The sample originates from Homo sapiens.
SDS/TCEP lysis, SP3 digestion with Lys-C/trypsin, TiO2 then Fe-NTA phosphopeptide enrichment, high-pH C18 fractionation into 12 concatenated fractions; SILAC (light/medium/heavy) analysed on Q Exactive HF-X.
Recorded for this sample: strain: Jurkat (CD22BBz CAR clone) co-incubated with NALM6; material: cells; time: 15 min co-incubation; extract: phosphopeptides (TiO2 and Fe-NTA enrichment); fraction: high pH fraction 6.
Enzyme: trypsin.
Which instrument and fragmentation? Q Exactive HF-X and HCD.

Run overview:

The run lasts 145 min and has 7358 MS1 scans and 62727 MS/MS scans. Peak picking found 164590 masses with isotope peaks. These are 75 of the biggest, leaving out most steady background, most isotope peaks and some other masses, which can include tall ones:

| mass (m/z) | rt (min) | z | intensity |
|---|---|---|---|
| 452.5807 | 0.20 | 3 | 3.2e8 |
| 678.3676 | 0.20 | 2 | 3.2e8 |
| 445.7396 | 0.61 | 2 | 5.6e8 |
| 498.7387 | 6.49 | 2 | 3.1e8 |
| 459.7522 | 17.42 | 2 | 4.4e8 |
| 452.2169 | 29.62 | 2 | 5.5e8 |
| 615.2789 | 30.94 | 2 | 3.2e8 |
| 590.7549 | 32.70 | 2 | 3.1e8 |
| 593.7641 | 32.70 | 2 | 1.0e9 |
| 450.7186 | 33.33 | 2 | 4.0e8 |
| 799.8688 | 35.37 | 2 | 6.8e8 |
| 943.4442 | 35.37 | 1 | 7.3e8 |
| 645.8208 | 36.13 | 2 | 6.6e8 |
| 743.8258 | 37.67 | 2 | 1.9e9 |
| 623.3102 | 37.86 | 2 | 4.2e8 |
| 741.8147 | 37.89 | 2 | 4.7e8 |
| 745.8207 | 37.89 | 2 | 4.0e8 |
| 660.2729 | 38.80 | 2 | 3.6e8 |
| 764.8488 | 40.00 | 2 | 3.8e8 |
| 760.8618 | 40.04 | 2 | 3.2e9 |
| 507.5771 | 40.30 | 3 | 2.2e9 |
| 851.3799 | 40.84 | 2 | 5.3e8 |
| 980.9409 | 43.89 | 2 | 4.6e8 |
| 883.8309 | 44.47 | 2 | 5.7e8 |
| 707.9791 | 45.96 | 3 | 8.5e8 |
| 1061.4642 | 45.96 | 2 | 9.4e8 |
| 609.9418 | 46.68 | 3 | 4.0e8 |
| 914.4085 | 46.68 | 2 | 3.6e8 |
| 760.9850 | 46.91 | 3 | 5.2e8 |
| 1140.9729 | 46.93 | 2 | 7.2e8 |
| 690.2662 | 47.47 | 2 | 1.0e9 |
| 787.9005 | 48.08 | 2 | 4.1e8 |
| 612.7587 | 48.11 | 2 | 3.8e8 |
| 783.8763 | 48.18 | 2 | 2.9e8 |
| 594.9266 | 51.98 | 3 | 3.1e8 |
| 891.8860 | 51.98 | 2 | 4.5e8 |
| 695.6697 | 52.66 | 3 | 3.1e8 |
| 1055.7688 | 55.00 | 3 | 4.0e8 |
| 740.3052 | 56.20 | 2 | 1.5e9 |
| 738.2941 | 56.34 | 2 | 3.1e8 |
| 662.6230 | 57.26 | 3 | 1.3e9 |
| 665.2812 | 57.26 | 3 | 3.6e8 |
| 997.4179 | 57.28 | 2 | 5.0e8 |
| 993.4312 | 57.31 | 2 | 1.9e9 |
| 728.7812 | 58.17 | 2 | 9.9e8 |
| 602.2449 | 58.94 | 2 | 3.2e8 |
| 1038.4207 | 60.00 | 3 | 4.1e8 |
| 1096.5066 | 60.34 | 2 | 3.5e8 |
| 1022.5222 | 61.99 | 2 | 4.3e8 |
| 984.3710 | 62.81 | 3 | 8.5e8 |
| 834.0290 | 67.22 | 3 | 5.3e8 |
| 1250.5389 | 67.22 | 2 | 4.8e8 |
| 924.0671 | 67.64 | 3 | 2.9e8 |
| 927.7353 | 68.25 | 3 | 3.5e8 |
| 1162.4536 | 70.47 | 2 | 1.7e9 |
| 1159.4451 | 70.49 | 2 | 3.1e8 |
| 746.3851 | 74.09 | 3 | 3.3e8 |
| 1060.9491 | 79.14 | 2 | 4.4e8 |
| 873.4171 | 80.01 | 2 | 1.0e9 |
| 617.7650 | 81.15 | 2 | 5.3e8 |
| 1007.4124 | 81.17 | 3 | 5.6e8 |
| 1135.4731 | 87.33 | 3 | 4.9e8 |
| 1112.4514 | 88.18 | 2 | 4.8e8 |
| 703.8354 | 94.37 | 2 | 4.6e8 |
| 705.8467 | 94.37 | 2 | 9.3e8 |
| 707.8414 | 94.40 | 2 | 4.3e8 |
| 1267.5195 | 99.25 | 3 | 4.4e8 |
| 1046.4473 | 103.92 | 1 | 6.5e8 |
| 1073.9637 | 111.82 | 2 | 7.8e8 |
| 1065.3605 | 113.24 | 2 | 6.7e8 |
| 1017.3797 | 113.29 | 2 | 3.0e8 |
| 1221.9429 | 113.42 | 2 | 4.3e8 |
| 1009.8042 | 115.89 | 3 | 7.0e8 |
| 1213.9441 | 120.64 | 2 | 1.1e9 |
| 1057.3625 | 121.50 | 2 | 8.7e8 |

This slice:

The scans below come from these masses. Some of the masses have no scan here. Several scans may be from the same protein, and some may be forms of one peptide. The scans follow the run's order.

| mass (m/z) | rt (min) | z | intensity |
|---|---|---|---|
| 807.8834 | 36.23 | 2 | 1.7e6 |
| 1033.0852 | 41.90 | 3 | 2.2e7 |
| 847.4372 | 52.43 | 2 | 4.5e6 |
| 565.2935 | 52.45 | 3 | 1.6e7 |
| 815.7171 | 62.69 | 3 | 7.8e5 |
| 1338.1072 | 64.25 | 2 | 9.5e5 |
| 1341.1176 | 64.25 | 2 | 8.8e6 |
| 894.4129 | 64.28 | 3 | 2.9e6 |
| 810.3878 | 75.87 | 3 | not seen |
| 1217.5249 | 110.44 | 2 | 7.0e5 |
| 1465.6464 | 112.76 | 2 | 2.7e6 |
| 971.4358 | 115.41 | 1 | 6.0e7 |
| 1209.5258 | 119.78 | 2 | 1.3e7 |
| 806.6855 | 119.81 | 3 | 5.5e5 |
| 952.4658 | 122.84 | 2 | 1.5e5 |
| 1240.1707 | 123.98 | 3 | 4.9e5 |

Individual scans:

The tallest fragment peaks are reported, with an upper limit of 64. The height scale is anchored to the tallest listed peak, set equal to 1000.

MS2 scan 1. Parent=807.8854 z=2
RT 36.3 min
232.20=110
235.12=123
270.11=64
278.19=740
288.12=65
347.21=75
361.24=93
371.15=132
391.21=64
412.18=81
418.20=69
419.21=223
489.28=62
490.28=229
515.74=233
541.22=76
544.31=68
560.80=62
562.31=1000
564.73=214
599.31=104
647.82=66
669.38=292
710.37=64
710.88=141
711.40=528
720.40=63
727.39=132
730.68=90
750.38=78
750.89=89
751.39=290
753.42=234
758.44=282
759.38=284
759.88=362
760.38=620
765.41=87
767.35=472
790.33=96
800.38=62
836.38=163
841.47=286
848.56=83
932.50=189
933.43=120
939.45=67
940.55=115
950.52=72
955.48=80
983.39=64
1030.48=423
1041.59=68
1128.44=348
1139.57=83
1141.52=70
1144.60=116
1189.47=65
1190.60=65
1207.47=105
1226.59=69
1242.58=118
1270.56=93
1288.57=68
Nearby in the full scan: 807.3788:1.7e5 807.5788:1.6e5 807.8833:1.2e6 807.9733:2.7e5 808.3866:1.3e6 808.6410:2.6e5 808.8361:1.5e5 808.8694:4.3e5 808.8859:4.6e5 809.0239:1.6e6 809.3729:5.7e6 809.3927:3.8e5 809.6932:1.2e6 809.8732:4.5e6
Interpreted peaks: 562.31 is y5 | 758.44 is y7 +PV | 939.45 is y8 +T[Phospho] | 1139.57 is y10 +TV | 1226.59 is y11 +S | 288.12 is b3 +ADT | 391.21 is y3-NH3 | 544.31 is y5-H2O | 841.47 is y8-H3PO4 | 1041.59 is y10-H3PO4 | 270.11 is b3-H2O | 371.15 is b4-H2O | 955.48 is b10-H3PO4 | 412.18 is PGQE internal
Possible sequences:
* ADTTSTVT[Phospho]PVPGQEK[Label:2H(4)] (very high)
Protein: Histone-lysine N-methyltransferase EHMT1 (EHMT1, Q9H9B1)

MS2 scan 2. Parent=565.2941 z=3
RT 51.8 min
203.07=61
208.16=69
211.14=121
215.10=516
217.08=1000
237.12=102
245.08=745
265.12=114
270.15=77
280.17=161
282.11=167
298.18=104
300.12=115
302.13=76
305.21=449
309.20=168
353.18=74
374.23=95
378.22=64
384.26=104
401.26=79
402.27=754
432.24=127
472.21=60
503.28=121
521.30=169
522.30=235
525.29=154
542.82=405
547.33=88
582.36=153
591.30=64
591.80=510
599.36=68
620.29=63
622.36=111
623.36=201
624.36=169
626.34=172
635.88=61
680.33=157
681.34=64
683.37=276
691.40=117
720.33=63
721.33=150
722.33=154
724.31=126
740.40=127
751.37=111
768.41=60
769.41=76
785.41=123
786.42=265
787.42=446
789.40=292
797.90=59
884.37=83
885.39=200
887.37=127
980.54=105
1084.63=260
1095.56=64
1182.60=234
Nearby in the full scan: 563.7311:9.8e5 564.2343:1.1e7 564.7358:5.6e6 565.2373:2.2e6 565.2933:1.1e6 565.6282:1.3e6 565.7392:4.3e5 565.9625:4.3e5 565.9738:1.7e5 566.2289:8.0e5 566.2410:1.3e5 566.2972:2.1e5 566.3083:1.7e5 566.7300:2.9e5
Interpreted peaks: 208.16 is y2 +GK[Label:2H(4)] | 305.21 is y3 +P | 402.27 is y4 +P | 680.33 is y6 +PT[Phospho] | 751.37 is y7 +A | 1182.60 is y11 | 591.80 is y11(2+) | 740.40 is y14(2+) +SPL | 797.90 is y15(2+) +D | 215.10 is b2 +VD | 302.13 is b3 +S | 384.26 is y4-H2O | 582.36 is y6-H3PO4 | 1084.63 is y11-H3PO4 | 542.82 is y11-H3PO4(2+) | 599.36 is y12-H3PO4(2+) | 691.40 is y14-H3PO4(2+) | 280.17 is SPL-H2O internal | 282.11 is DSP-H2O internal | 298.18 is SPL internal | 300.12 is DSP internal | 432.24 is PSDK[Label:2H(4)] internal | 503.28 is PSDK[Label:2H(4)]A internal
Possible sequences:
* VDSPLPSDK[Label:2H(4)]APT[Phospho]PPGK[Label:2H(4)] (very high)
Protein: Transmembrane protein 115 (TMEM115, Q12893)

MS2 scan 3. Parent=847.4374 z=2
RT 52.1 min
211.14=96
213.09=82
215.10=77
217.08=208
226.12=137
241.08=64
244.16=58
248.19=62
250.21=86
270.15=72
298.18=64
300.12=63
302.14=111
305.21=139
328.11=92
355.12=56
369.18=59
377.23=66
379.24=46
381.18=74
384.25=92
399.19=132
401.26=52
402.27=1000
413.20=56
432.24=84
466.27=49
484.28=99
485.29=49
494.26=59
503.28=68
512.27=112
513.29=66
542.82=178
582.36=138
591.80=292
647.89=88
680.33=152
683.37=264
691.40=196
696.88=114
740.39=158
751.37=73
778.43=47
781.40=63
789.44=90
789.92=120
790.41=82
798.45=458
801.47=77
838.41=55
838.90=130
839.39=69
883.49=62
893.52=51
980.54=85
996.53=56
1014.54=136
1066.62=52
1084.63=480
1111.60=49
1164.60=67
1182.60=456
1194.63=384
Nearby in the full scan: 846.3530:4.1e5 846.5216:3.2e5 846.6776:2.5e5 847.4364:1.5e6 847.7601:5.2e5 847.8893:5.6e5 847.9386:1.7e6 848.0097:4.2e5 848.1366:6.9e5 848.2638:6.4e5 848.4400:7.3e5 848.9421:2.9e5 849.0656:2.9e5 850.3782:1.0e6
The same neutral mass as scan 2, at another charge and at about the same time. Recurring here: scan 2's b3, y3, y4, y6, y7, y11, y11(2+) and y14(2+).
Interpreted peaks: 305.21 is y3 +PGK[Label:2H(4)] | 402.27 is y4 +P | 680.33 is y6 +PT[Phospho] | 751.37 is y7 +A | 883.49 is y8 +K[Label:2H(4)] | 1182.60 is y11 +PSD | 591.80 is y11(2+) | 696.88 is y13(2+) +PL | 740.39 is y14(2+) +S | 215.10 is b2 +VD | 302.14 is b3 +S | 399.19 is b4 +P | 512.27 is b5 +L | 1014.54 is b10 | 1111.60 is b11 +P | 384.25 is y4-H2O | 582.36 is y6-H3PO4 | 1084.63 is y11-H3PO4 | 1164.60 is y11-H2O | 542.82 is y11-H3PO4(2+) | 647.89 is y13-H3PO4(2+) | 691.40 is y14-H3PO4(2+) | 381.18 is b4-H2O | 494.26 is b5-H2O | 996.53 is b10-H2O | 1194.63 is b12-H3PO4 | 484.28 is a5 | 798.45 is precursor-H3PO4(2+) | 211.14 is PL internal | 298.18 is SPL internal | 300.12 is DSP internal | 432.24 is PSDK[Label:2H(4)] internal | 503.28 is PSDK[Label:2H(4)]A internal
Possible sequences:
* VDSPLPSDK[Label:2H(4)]APT[Phospho]PPGK[Label:2H(4)] (very high)
Protein: Transmembrane protein 115 (TMEM115, Q12893)

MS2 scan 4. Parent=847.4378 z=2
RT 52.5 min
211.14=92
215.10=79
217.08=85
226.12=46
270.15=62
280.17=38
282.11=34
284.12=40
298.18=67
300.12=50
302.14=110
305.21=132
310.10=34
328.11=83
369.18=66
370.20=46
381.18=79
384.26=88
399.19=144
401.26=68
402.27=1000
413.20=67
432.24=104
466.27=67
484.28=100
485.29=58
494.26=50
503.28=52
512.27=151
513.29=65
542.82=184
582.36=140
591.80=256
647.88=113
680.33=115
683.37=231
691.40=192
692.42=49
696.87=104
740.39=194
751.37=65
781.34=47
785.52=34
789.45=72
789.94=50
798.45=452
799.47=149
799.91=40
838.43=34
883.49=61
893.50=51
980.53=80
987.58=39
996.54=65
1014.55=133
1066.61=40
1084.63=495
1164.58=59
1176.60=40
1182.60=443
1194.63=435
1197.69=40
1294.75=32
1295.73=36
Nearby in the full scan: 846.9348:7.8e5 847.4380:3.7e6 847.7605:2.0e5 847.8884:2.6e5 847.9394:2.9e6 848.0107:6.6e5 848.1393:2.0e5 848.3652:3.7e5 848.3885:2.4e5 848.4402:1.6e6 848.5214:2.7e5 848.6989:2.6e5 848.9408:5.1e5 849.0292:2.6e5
Same neutral mass as scan 2, in a different charge state. Recurring here: scan 2's b3, y3, y4, y6, y7, y11, y11(2+) and y14(2+).
Interpreted peaks: 305.21 is y3 +PGK[Label:2H(4)] | 402.27 is y4 +P | 680.33 is y6 +PT[Phospho] | 751.37 is y7 +A | 883.49 is y8 +K[Label:2H(4)] | 1182.60 is y11 +PSD | 591.80 is y11(2+) | 696.87 is y13(2+) +PL | 740.39 is y14(2+) +S | 215.10 is b2 +VD | 302.14 is b3 +S | 399.19 is b4 +P | 512.27 is b5 +L | 1014.55 is b10 | 384.26 is y4-H2O | 582.36 is y6-H3PO4 | 785.52 is y8-H3PO4 | 987.58 is y10-H3PO4 | 1084.63 is y11-H3PO4 | 542.82 is y11-H3PO4(2+) | 1294.75 is y13-H3PO4 | 647.88 is y13-H3PO4(2+) | 691.40 is y14-H3PO4(2+) | 284.12 is b3-H2O | 381.18 is b4-H2O | 494.26 is b5-H2O | 1194.63 is b12-H3PO4 | 484.28 is a5 | 798.45 is precursor-H3PO4(2+) | 838.43 is precursor-H2O(2+) | 211.14 is PL internal | 280.17 is SPL-H2O internal | 282.11 is DSP-H2O internal | 298.18 is SPL internal | 300.12 is DSP internal | 413.20 is DSPL internal | 432.24 is PSDK[Label:2H(4)] internal | 503.28 is PSDK[Label:2H(4)]A internal
Possible sequences:
* VDSPLPSDK[Label:2H(4)]APT[Phospho]PPGK[Label:2H(4)] (very high)
Protein: Transmembrane protein 115 (TMEM115, Q12893)

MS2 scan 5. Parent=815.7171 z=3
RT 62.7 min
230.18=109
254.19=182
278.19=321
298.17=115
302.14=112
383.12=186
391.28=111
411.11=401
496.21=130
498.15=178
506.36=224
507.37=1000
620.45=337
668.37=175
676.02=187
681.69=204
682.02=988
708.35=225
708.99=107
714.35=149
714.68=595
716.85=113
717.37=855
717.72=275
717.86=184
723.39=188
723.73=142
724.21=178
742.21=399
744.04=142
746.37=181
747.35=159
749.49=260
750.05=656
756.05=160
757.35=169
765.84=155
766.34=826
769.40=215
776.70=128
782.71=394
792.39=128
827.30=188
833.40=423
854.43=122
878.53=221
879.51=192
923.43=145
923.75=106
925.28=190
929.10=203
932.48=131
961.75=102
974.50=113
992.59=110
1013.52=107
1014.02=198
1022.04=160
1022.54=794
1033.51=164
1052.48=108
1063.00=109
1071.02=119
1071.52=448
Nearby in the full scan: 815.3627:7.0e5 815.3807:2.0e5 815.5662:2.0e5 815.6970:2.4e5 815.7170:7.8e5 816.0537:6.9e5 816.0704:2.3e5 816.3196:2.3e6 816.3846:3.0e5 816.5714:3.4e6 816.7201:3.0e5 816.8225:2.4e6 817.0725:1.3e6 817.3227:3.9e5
Interpreted peaks: 298.17 is y2 +M[Oxidation]K[Label:2H(4)] | 746.37 is y6 | 833.40 is y7 +S | 932.48 is y8 +V | 1033.51 is y9 +T | 757.35 is b15(2+) | 769.40 is y7-CH4SO | 708.35 is b15-H3PO4(2+)
Possible sequences:
* AATEALGEK[Label:2H(4)]S[Phospho]PDSATVSGYDIM[Oxidation]K[Label:2H(4)] (very low)
* AATEALGEK[Label:2H(4)]SPDS[Phospho]ATVSGYDIM[Oxidation]K[Label:2H(4)] (very low)
Protein: Myosin phosphatase Rho-interacting protein (MPRIP, Q6WCQ1), if the peptide is right

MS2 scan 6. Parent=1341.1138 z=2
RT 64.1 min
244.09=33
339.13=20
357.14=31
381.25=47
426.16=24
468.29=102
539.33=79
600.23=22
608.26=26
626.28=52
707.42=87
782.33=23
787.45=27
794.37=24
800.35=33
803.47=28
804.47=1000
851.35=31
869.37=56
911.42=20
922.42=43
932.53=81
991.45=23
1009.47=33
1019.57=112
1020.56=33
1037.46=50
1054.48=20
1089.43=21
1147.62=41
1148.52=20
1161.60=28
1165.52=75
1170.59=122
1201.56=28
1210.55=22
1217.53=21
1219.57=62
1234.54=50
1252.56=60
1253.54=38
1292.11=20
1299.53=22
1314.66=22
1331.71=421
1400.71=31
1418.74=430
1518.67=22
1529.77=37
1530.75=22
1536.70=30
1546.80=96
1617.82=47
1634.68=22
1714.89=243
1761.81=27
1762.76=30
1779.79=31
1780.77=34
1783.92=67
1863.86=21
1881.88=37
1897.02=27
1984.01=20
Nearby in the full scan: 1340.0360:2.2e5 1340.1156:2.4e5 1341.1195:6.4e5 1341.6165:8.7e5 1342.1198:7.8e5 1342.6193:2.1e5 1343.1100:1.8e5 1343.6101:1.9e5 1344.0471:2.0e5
Interpreted peaks: 381.25 is y3 +SLR[Label:13C(6)] | 468.29 is y4 +S | 539.33 is y5 +A | 707.42 is y7 +PA | 804.47 is y8 +P | 932.53 is y9 +Q | 1019.57 is y10 +S | 1147.62 is y11 +Q | 1331.71 is y13 +PS | 1418.74 is y14 +S | 1546.80 is y15 +Q | 1617.82 is y16 +A | 1714.89 is y17 +P | 1881.88 is y18 +S[Phospho] | 1219.57 is y24(2+) | 244.09 is b2 +DQ | 600.23 is b6 | 800.35 is b8 +SL | 1529.77 is y15-NH3 | 1783.92 is y18-H3PO4 | 1863.86 is y18-H2O | 1984.01 is y20-H3PO4 | 1170.59 is y24-H3PO4(2+) | 782.33 is b8-H2O | 869.37 is b9-H3PO4 | 1037.46 is b11-H3PO4 | 1165.52 is b12-H3PO4 | 1252.56 is b13-H3PO4 | 1779.79 is b18-H3PO4 | 1292.11 is precursor-H3PO4(2+) | 357.14 is PDGS internal
Possible sequences:
* DQPDGSSLS[Phospho]PAQSPSQSQPPAASSLR[Label:13C(6)] (very high)
Protein: Myosin phosphatase Rho-interacting protein (MPRIP, Q6WCQ1)

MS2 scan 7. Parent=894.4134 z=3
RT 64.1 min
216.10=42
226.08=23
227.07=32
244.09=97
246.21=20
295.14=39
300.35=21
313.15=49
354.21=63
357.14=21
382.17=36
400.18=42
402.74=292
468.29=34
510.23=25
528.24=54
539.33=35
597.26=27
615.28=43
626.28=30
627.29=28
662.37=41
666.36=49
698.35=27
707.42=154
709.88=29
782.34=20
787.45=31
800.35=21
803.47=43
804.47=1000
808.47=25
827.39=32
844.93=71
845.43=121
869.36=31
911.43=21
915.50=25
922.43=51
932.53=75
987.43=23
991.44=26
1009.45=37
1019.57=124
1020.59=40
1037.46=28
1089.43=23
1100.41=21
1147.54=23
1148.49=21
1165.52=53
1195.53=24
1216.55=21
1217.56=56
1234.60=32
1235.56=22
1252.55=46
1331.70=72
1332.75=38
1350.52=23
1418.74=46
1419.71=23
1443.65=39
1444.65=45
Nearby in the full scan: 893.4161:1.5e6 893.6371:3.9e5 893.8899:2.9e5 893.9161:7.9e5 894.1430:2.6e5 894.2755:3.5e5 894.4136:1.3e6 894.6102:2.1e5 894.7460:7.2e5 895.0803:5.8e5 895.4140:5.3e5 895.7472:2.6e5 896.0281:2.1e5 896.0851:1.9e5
The same neutral mass as scan 6, in a different charge state and at about the same time. The peaks in common include that scan's y4, y5, y7, y8, y9, y10, y13 and y14.
Interpreted peaks: 468.29 is y4 | 539.33 is y5 +A | 707.42 is y7 +PA | 354.21 is y7(2+) | 804.47 is y8 +P | 402.74 is y8(2+) | 932.53 is y9 +Q | 1019.57 is y10 +S | 1331.70 is y13 +PSQ | 666.36 is y13(2+) | 1418.74 is y14 +S | 709.88 is y14(2+) | 244.09 is b2 +DQ | 800.35 is b8 | 1350.52 is b13 | 787.45 is y8-NH3 | 915.50 is y9-NH3 | 226.08 is b2-H2O | 227.07 is b2-NH3 | 782.34 is b8-H2O | 869.36 is b9-H3PO4 | 1037.46 is b11-H3PO4 | 1165.52 is b12-H3PO4 | 1252.55 is b13-H3PO4 | 216.10 is a2 | 313.15 is a3 | 357.14 is PDGS internal | 400.18 is QSPS internal | 528.24 is PSQSQ internal
Possible sequences:
* DQPDGSSLS[Phospho]PAQSPSQSQPPAASSLR[Label:13C(6)] (high)
Protein: Myosin phosphatase Rho-interacting protein (MPRIP, Q6WCQ1)

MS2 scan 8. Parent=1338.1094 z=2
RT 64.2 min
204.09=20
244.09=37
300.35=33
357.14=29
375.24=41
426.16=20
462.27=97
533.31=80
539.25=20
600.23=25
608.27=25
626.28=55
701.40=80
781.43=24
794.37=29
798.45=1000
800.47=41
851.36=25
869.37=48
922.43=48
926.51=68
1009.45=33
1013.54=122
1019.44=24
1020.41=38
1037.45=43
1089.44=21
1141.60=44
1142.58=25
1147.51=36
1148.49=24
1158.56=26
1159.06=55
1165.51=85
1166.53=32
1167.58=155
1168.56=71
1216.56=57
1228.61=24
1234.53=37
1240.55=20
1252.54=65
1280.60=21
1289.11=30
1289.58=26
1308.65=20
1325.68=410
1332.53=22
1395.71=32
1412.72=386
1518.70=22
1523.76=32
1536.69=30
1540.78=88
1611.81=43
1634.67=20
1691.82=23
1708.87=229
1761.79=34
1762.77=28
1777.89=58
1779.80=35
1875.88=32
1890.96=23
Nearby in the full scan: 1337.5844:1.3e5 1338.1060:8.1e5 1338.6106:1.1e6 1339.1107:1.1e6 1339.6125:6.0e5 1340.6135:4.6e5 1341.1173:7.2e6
Relative to scan 6, the neutral mass is about 6.01 Da lighter. Shared peaks include that scan's b2 and b6. Shifted by that mass: scan 6's y4 to 462.27, y5 to 533.31, y7 to 701.40, y8 to 798.45, y9 to 926.51.
Interpreted peaks: 375.24 is y3 +SLR | 462.27 is y4 +S | 533.31 is y5 +A | 701.40 is y7 +PA | 798.45 is y8 +P | 926.51 is y9 +Q | 1013.54 is y10 +S | 1141.60 is y11 +Q | 1325.68 is y13 +PS | 1412.72 is y14 +S | 1540.78 is y15 +Q | 1611.81 is y16 +A | 1708.87 is y17 +P | 1875.88 is y18 +S[Phospho] | 1216.56 is y24(2+) | 1280.60 is y25(2+) +Q | 244.09 is b2 +DQ | 600.23 is b6 | 781.43 is y8-NH3 | 1308.65 is y13-NH3 | 1523.76 is y15-NH3 | 1691.82 is y17-NH3 | 1777.89 is y18-H3PO4 | 1890.96 is y19-H3PO4 | 1167.58 is y24-H3PO4(2+) | 869.37 is b9-H3PO4 | 1037.45 is b11-H3PO4 | 1165.51 is b12-H3PO4 | 1252.54 is b13-H3PO4 | 1332.53 is b13-H2O | 1779.80 is b18-H3PO4 | 1289.11 is precursor-H3PO4(2+) | 357.14 is PDGS internal
Possible sequences:
* DQPDGSSLS[Phospho]PAQSPSQSQPPAASSLR (very high)
Protein: Myosin phosphatase Rho-interacting protein (MPRIP, Q6WCQ1)

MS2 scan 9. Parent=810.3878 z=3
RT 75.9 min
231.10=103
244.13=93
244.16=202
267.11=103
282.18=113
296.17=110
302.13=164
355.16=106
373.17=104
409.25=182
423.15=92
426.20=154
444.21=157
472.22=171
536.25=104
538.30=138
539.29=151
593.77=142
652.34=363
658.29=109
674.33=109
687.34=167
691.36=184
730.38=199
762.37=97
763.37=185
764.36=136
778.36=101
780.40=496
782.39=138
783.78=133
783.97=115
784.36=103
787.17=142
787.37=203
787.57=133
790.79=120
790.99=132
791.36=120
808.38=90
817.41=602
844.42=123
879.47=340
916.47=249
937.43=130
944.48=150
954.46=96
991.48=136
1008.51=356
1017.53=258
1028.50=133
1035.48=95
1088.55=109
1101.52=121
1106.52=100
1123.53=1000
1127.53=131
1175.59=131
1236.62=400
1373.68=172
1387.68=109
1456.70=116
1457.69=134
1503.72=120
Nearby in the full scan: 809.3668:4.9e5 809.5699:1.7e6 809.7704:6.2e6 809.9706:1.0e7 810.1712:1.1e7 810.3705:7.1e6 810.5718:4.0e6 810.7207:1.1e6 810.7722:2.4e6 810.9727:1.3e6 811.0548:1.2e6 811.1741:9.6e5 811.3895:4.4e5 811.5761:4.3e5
Interpreted peaks: 282.18 is y2 +MK[Label:2H(4)] | 730.38 is y6 | 817.41 is y7 +S | 916.47 is y8 +V | 1017.53 is y9 +T | 1088.55 is y10 +A | 1175.59 is y11 +S | 1387.68 is y13 +PD | 244.13 is b3 +AAT | 373.17 is b4 +E | 444.21 is b5 +A | 1456.70 is y14-H3PO4 | 944.48 is y18-H3PO4(2+) | 355.16 is b4-H2O | 426.20 is b5-H2O | 539.29 is b6-H2O | 302.13 is ATE internal | 423.15 is SGYD internal | 1457.69 is y14-H3PO4 13C
Possible sequences:
* AATEALGEK[Label:2H(4)]S[Phospho]PDSATVSGYDIMK[Label:2H(4)] (very high)
Protein: Myosin phosphatase Rho-interacting protein (MPRIP, Q6WCQ1)

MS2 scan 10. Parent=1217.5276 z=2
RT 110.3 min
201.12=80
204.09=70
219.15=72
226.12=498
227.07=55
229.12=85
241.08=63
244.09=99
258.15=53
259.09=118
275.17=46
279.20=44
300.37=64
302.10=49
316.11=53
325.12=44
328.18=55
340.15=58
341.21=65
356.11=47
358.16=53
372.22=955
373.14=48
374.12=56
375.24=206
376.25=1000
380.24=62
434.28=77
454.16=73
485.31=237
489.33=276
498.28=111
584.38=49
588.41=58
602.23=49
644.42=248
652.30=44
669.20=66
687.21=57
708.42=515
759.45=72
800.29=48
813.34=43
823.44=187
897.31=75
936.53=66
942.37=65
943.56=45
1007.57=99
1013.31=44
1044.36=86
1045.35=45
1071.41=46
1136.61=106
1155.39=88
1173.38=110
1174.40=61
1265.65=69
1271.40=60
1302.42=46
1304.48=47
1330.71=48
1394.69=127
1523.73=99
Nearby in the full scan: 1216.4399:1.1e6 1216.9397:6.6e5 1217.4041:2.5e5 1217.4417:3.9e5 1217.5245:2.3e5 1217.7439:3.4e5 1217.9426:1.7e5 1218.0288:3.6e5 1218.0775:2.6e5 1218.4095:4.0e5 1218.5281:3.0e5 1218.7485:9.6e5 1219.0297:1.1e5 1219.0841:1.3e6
Interpreted peaks: 328.18 is y2 +M[Oxidation]R[Label:13C(6)] | 498.28 is y4 +GI | 708.42 is y6 +PL | 823.44 is y7 +D | 936.53 is y8 +L | 1007.57 is y9 +A | 1136.61 is y10 +E | 1265.65 is y11 +E | 1394.69 is y12 +E | 1523.73 is y13 +E | 302.10 is b3 +GED | 373.14 is b4 +A | 434.28 is y4-CH4SO | 644.42 is y6-CH4SO | 759.45 is y7-CH4SO | 943.56 is y9-CH4SO | 813.34 is b8-H3PO4 | 942.37 is b9-H3PO4 | 1071.41 is b10-H3PO4 | 316.11 is EDA internal
Possible sequences:
* GEDAEES[Phospho]LEEEEALDPLGIM[Oxidation]R[Label:13C(6)] (very high)
Protein: HCLS1-binding protein 3 (HS1BP3, Q53T59)

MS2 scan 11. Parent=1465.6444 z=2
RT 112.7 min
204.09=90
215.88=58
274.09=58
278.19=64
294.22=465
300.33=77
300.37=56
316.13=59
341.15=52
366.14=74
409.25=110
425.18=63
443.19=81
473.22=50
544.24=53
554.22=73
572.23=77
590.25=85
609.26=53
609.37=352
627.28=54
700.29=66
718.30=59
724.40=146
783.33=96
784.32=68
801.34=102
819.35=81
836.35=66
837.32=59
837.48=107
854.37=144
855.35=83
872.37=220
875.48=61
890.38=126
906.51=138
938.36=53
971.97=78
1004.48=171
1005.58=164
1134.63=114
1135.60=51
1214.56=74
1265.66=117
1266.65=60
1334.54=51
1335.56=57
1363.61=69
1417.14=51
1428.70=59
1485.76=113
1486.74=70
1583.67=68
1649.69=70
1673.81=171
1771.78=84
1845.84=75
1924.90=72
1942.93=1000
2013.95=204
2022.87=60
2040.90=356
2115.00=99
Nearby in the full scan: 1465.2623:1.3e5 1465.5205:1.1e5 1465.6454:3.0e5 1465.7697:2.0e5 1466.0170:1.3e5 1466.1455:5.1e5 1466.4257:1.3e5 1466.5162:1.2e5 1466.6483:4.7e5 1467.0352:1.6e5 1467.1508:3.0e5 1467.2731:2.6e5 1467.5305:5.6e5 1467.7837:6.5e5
Interpreted peaks: 294.22 is y2 +LR[Label:13C(6)] | 409.25 is y3 +D | 609.37 is y5 +SL | 724.40 is y6 +D | 837.48 is y7 +L | 1004.48 is y8 +S[Phospho] | 1771.78 is y15 | 2040.90 is y18 +PGD | 590.25 is b7 | 718.30 is b8 +Q | 819.35 is b9 +T | 890.38 is b10 +A | 906.51 is y8-H3PO4 | 1005.58 is y9-H3PO4 | 1134.63 is y10-H3PO4 | 1265.66 is y11-H3PO4 | 1428.70 is y12-H3PO4 | 1485.76 is y13-H3PO4 | 1673.81 is y15-H3PO4 | 1845.84 is y17-H3PO4 | 1942.93 is y18-H3PO4 | 2022.87 is y18-H2O | 971.97 is y18-H3PO4(2+) | 2013.95 is y19-H3PO4 | 2115.00 is y20-H3PO4 | 443.19 is b6-H2O | 572.23 is b7-H2O | 700.29 is b8-H2O | 801.34 is b9-H2O | 872.37 is b10-H2O | 341.15 is APGD internal
Possible sequences:
* SSAGSAEQTAPGDSTGYMEVS[Phospho]LDSLDLR[Label:13C(6)] (very high)
Protein: Histone-lysine N-methyltransferase EHMT1 (EHMT1, Q9H9B1)

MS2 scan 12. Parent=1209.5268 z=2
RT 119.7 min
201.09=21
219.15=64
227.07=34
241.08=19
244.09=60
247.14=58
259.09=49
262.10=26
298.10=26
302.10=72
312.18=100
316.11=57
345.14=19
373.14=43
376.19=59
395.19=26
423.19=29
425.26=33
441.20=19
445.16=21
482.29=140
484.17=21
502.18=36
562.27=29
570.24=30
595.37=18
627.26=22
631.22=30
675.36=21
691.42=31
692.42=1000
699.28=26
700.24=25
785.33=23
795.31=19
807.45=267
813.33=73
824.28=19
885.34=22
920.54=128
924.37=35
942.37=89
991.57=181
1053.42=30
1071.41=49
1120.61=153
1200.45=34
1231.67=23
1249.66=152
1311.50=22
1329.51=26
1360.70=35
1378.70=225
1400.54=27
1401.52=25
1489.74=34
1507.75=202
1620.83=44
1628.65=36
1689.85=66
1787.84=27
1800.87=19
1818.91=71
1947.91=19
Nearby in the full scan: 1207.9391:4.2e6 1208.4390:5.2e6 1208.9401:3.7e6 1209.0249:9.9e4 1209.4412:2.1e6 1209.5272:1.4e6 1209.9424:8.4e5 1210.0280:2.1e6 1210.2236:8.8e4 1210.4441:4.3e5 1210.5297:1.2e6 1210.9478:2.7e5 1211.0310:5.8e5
Compared with scan 10, this peptide measures about 16.00 Da lighter. The peaks in common include that scan's b3 and b4. Moved by the same mass: scan 10's y2 to 312.18, y4 to 482.29, y6 to 692.42, y7 to 807.45, y8 to 920.54.
Interpreted peaks: 312.18 is y2 +MR[Label:13C(6)] | 425.26 is y3 +I | 482.29 is y4 +G | 595.37 is y5 +L | 692.42 is y6 +P | 807.45 is y7 +D | 920.54 is y8 +L | 991.57 is y9 +A | 1120.61 is y10 +E | 1249.66 is y11 +E | 1378.70 is y12 +E | 1507.75 is y13 +E | 1620.83 is y14 +L | 1787.84 is y15 +S[Phospho] | 302.10 is b3 +GED | 373.14 is b4 +A | 502.18 is b5 +E | 631.22 is b6 +E | 1360.70 is y12-H2O | 1489.74 is y13-H2O | 1689.85 is y15-H3PO4 | 1818.91 is y16-H3PO4 | 484.17 is b5-H2O | 700.24 is b7-H3PO4 | 813.33 is b8-H3PO4 | 942.37 is b9-H3PO4 | 1071.41 is b10-H3PO4 | 1200.45 is b11-H3PO4 | 1329.51 is b12-H3PO4 | 1400.54 is b13-H3PO4 | 1628.65 is b15-H3PO4 | 345.14 is a4 | 201.09 is AE internal | 241.08 is EE-H2O internal | 259.09 is EE internal | 298.10 is EDA-H2O internal | 316.11 is EDA internal | 445.16 is EDAE internal
Possible sequences:
* GEDAEES[Phospho]LEEEEALDPLGIMR[Label:13C(6)] (very high)
Protein: HCLS1-binding protein 3 (HS1BP3, Q53T59)

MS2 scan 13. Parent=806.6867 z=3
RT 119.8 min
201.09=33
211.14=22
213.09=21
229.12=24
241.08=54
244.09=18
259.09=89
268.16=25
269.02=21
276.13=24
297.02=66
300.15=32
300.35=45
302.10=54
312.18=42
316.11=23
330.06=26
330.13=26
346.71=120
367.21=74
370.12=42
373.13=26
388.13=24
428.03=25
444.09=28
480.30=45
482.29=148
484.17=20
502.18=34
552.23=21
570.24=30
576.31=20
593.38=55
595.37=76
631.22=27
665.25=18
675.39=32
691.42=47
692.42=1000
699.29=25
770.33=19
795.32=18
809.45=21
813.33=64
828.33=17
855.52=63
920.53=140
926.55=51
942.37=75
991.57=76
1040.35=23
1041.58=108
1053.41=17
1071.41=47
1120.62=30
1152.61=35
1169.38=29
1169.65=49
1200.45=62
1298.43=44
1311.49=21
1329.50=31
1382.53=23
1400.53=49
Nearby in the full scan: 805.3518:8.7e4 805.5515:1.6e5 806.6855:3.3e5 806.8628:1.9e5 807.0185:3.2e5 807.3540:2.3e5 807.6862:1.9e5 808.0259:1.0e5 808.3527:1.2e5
Same neutral mass as scan 12, at another charge and at about the same time. The peaks in common include that scan's b6, y2, y4, y5, y6, y8, y9 and y10.
Interpreted peaks: 312.18 is y2 +MR[Label:13C(6)] | 482.29 is y4 +GI | 595.37 is y5 +L | 692.42 is y6 +P | 346.71 is y6(2+) | 920.53 is y8 +LD | 991.57 is y9 +A | 1120.62 is y10 +E | 302.10 is b3 +GED | 373.13 is b4 +A | 502.18 is b5 +E | 631.22 is b6 +E | 1040.35 is b9 +S[Phospho]LE | 1169.38 is b10 +E | 1298.43 is b11 +E | 675.39 is y6-NH3 | 484.17 is b5-H2O | 813.33 is b8-H3PO4 | 942.37 is b9-H3PO4 | 1071.41 is b10-H3PO4 | 1200.45 is b11-H3PO4 | 1329.50 is b12-H3PO4 | 1400.53 is b13-H3PO4 | 201.09 is AE internal | 211.14 is PL internal | 213.09 is DP internal | 229.12 is LD internal | 241.08 is EE-H2O internal | 259.09 is EE internal | 316.11 is EDA internal | 330.13 is AEE internal | 370.12 is EEE-H2O internal | 388.13 is EEE internal
Possible sequences:
* GEDAEES[Phospho]LEEEEALDPLGIMR[Label:13C(6)] (very high)
Protein: HCLS1-binding protein 3 (HS1BP3, Q53T59)

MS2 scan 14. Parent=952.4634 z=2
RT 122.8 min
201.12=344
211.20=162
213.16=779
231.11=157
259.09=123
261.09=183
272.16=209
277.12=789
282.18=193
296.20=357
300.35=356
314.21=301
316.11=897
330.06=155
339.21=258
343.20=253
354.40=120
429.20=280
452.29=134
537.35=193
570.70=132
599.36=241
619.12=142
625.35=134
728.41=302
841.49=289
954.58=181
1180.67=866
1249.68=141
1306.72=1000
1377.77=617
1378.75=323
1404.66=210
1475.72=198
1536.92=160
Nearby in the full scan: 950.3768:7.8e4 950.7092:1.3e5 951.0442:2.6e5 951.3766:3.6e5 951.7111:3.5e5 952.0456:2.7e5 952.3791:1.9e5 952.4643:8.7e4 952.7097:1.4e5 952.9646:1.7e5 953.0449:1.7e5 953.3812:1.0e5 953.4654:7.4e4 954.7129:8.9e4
Interpreted peaks: 282.18 is y2 +TR[Label:13C(6)] | 339.21 is y3 +G | 452.29 is y4 +L | 599.36 is y5 +F | 728.41 is y6 +E | 841.49 is y7 +L | 954.58 is y8 +L | 1180.67 is y10 +PE | 1404.66 is y12 +GS[Phospho] | 1475.72 is y13 +A | 316.11 is b3 +DAE | 429.20 is b4 +L | 1249.68 is y11-H3PO4 | 625.35 is y11-H3PO4(2+) | 1306.72 is y12-H3PO4 | 1377.77 is y13-H3PO4 | 272.16 is LGT internal | 277.12 is EF internal
Possible sequences:
* DAELAGS[Phospho]PELLEFLGTR[Label:13C(6)] (very high)
Protein: HCLS1-binding protein 3 (HS1BP3, Q53T59)

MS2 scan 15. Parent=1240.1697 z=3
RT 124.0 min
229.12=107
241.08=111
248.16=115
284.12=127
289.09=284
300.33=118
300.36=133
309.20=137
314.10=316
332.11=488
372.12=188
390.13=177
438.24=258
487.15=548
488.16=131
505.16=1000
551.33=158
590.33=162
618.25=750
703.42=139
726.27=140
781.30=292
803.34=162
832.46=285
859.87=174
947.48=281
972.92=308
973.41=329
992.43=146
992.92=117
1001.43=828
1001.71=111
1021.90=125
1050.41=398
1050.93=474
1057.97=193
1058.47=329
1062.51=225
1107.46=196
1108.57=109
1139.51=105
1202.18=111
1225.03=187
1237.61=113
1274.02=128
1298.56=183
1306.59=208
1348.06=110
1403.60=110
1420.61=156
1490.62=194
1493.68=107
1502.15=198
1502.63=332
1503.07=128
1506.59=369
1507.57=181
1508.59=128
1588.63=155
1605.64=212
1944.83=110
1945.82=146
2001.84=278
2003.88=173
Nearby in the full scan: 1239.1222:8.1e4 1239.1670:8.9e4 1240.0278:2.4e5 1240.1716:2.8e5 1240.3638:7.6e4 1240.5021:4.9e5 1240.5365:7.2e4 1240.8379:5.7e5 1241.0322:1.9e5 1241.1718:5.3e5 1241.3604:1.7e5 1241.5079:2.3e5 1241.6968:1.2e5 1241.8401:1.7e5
Interpreted peaks: 248.16 is y2 +TK | 590.33 is y5 +GRE | 703.42 is y6 +L | 832.46 is y7 +E | 947.48 is y8 +D | 1062.51 is y9 +D | 1306.59 is y11 +ED | 1021.90 is y17(2+) | 1050.41 is y18(2+) +G | 1274.02 is y22(2+) | 289.09 is b2 +[Acetyl]-MD | 390.13 is b3 +T | 505.16 is b4 +D | 618.25 is b5 +L | 781.30 is b6 +Y | 1506.59 is b12 | 1403.60 is y12-H2O | 1490.62 is y13-H3PO4 | 1605.64 is y14-H3PO4 | 803.34 is y14-H3PO4(2+) | 859.87 is y15-H3PO4(2+) | 1944.83 is y17-H3PO4 | 972.92 is y17-H3PO4(2+) | 2001.84 is y18-H3PO4 | 1001.43 is y18-H3PO4(2+) | 1057.97 is y19-H3PO4(2+) | 1139.51 is y20-H3PO4(2+) | 1225.03 is y22-H3PO4(2+) | 1298.56 is y23-H3PO4(2+) | 1420.61 is y25-H3PO4(2+) | 1502.15 is y26-H3PO4(2+) | 372.12 is b3-H2O | 487.15 is b4-H2O | 229.12 is DL internal | 284.12 is GPE internal | 314.10 is DTD-H2O internal | 332.11 is DTD internal | 1058.47 is y19-H3PO4(2+) 13C
Possible sequences:
* [Acetyl]-MDTDLYDEFGNYIGPELDS[Phospho]DEDDDELGRETK (very high)
Protein: 116 kDa U5 small nuclear ribonucleoprotein component (EFTUD2, Q15029)

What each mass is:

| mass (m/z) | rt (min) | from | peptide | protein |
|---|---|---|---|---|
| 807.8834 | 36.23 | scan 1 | ADTTSTVT[Phospho]PVPGQEK[Label:2H(4)] | EHMT1 |
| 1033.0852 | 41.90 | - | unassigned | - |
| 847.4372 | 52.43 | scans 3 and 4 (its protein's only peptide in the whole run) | VDSPLPSDK[Label:2H(4)]APT[Phospho]PPGK[Label:2H(4)] | TMEM115 (rests on one peptide) |
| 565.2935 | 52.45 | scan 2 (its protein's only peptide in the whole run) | VDSPLPSDK[Label:2H(4)]APT[Phospho]PPGK[Label:2H(4)] | TMEM115 (rests on one peptide) |
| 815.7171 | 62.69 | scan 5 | AATEALGEK[Label:2H(4)]S[Phospho]PDSATVSGYDIM[Oxidation]K[Label:2H(4)] (only a guess) | MPRIP, if the peptide is right |
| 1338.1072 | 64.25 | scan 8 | DQPDGSSLS[Phospho]PAQSPSQSQPPAASSLR | MPRIP |
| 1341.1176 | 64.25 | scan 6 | DQPDGSSLS[Phospho]PAQSPSQSQPPAASSLR[Label:13C(6)] | MPRIP |
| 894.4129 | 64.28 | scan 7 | DQPDGSSLS[Phospho]PAQSPSQSQPPAASSLR[Label:13C(6)] | MPRIP |
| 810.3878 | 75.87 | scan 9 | AATEALGEK[Label:2H(4)]S[Phospho]PDSATVSGYDIMK[Label:2H(4)] | MPRIP |
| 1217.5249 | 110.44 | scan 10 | GEDAEES[Phospho]LEEEEALDPLGIM[Oxidation]R[Label:13C(6)] | HS1BP3 |
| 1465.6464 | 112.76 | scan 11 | SSAGSAEQTAPGDSTGYMEVS[Phospho]LDSLDLR[Label:13C(6)] | EHMT1 |
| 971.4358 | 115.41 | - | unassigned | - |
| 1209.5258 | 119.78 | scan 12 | GEDAEES[Phospho]LEEEEALDPLGIMR[Label:13C(6)] | HS1BP3 |
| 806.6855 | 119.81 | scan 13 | GEDAEES[Phospho]LEEEEALDPLGIMR[Label:13C(6)] | HS1BP3 |
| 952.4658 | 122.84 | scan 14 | DAELAGS[Phospho]PELLEFLGTR[Label:13C(6)] | HS1BP3 |
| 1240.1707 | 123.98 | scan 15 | [Acetyl]-MDTDLYDEFGNYIGPELDS[Phospho]DEDDDELGRETK | EFTUD2 |

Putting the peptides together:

- Scans 1 and 11: 2 peptides of Histone-lysine N-methyltransferase EHMT1 (EHMT1, Q9H9B1). These scans cover residues 463-490 and 645-659 of its 1298 residues.
- Scans 6, 7, 8 and 9: 2 peptides of Myosin phosphatase Rho-interacting protein (MPRIP, Q6WCQ1). These scans cover residues 212-237 and 968-990 of its 1025 residues. Scan 5 may belong here too.
- Scans 10, 12, 13 and 14: 2 peptides of HCLS1-binding protein 3 (HS1BP3, Q53T59). These scans cover residues 122-138 and 188-208 of its 392 residues.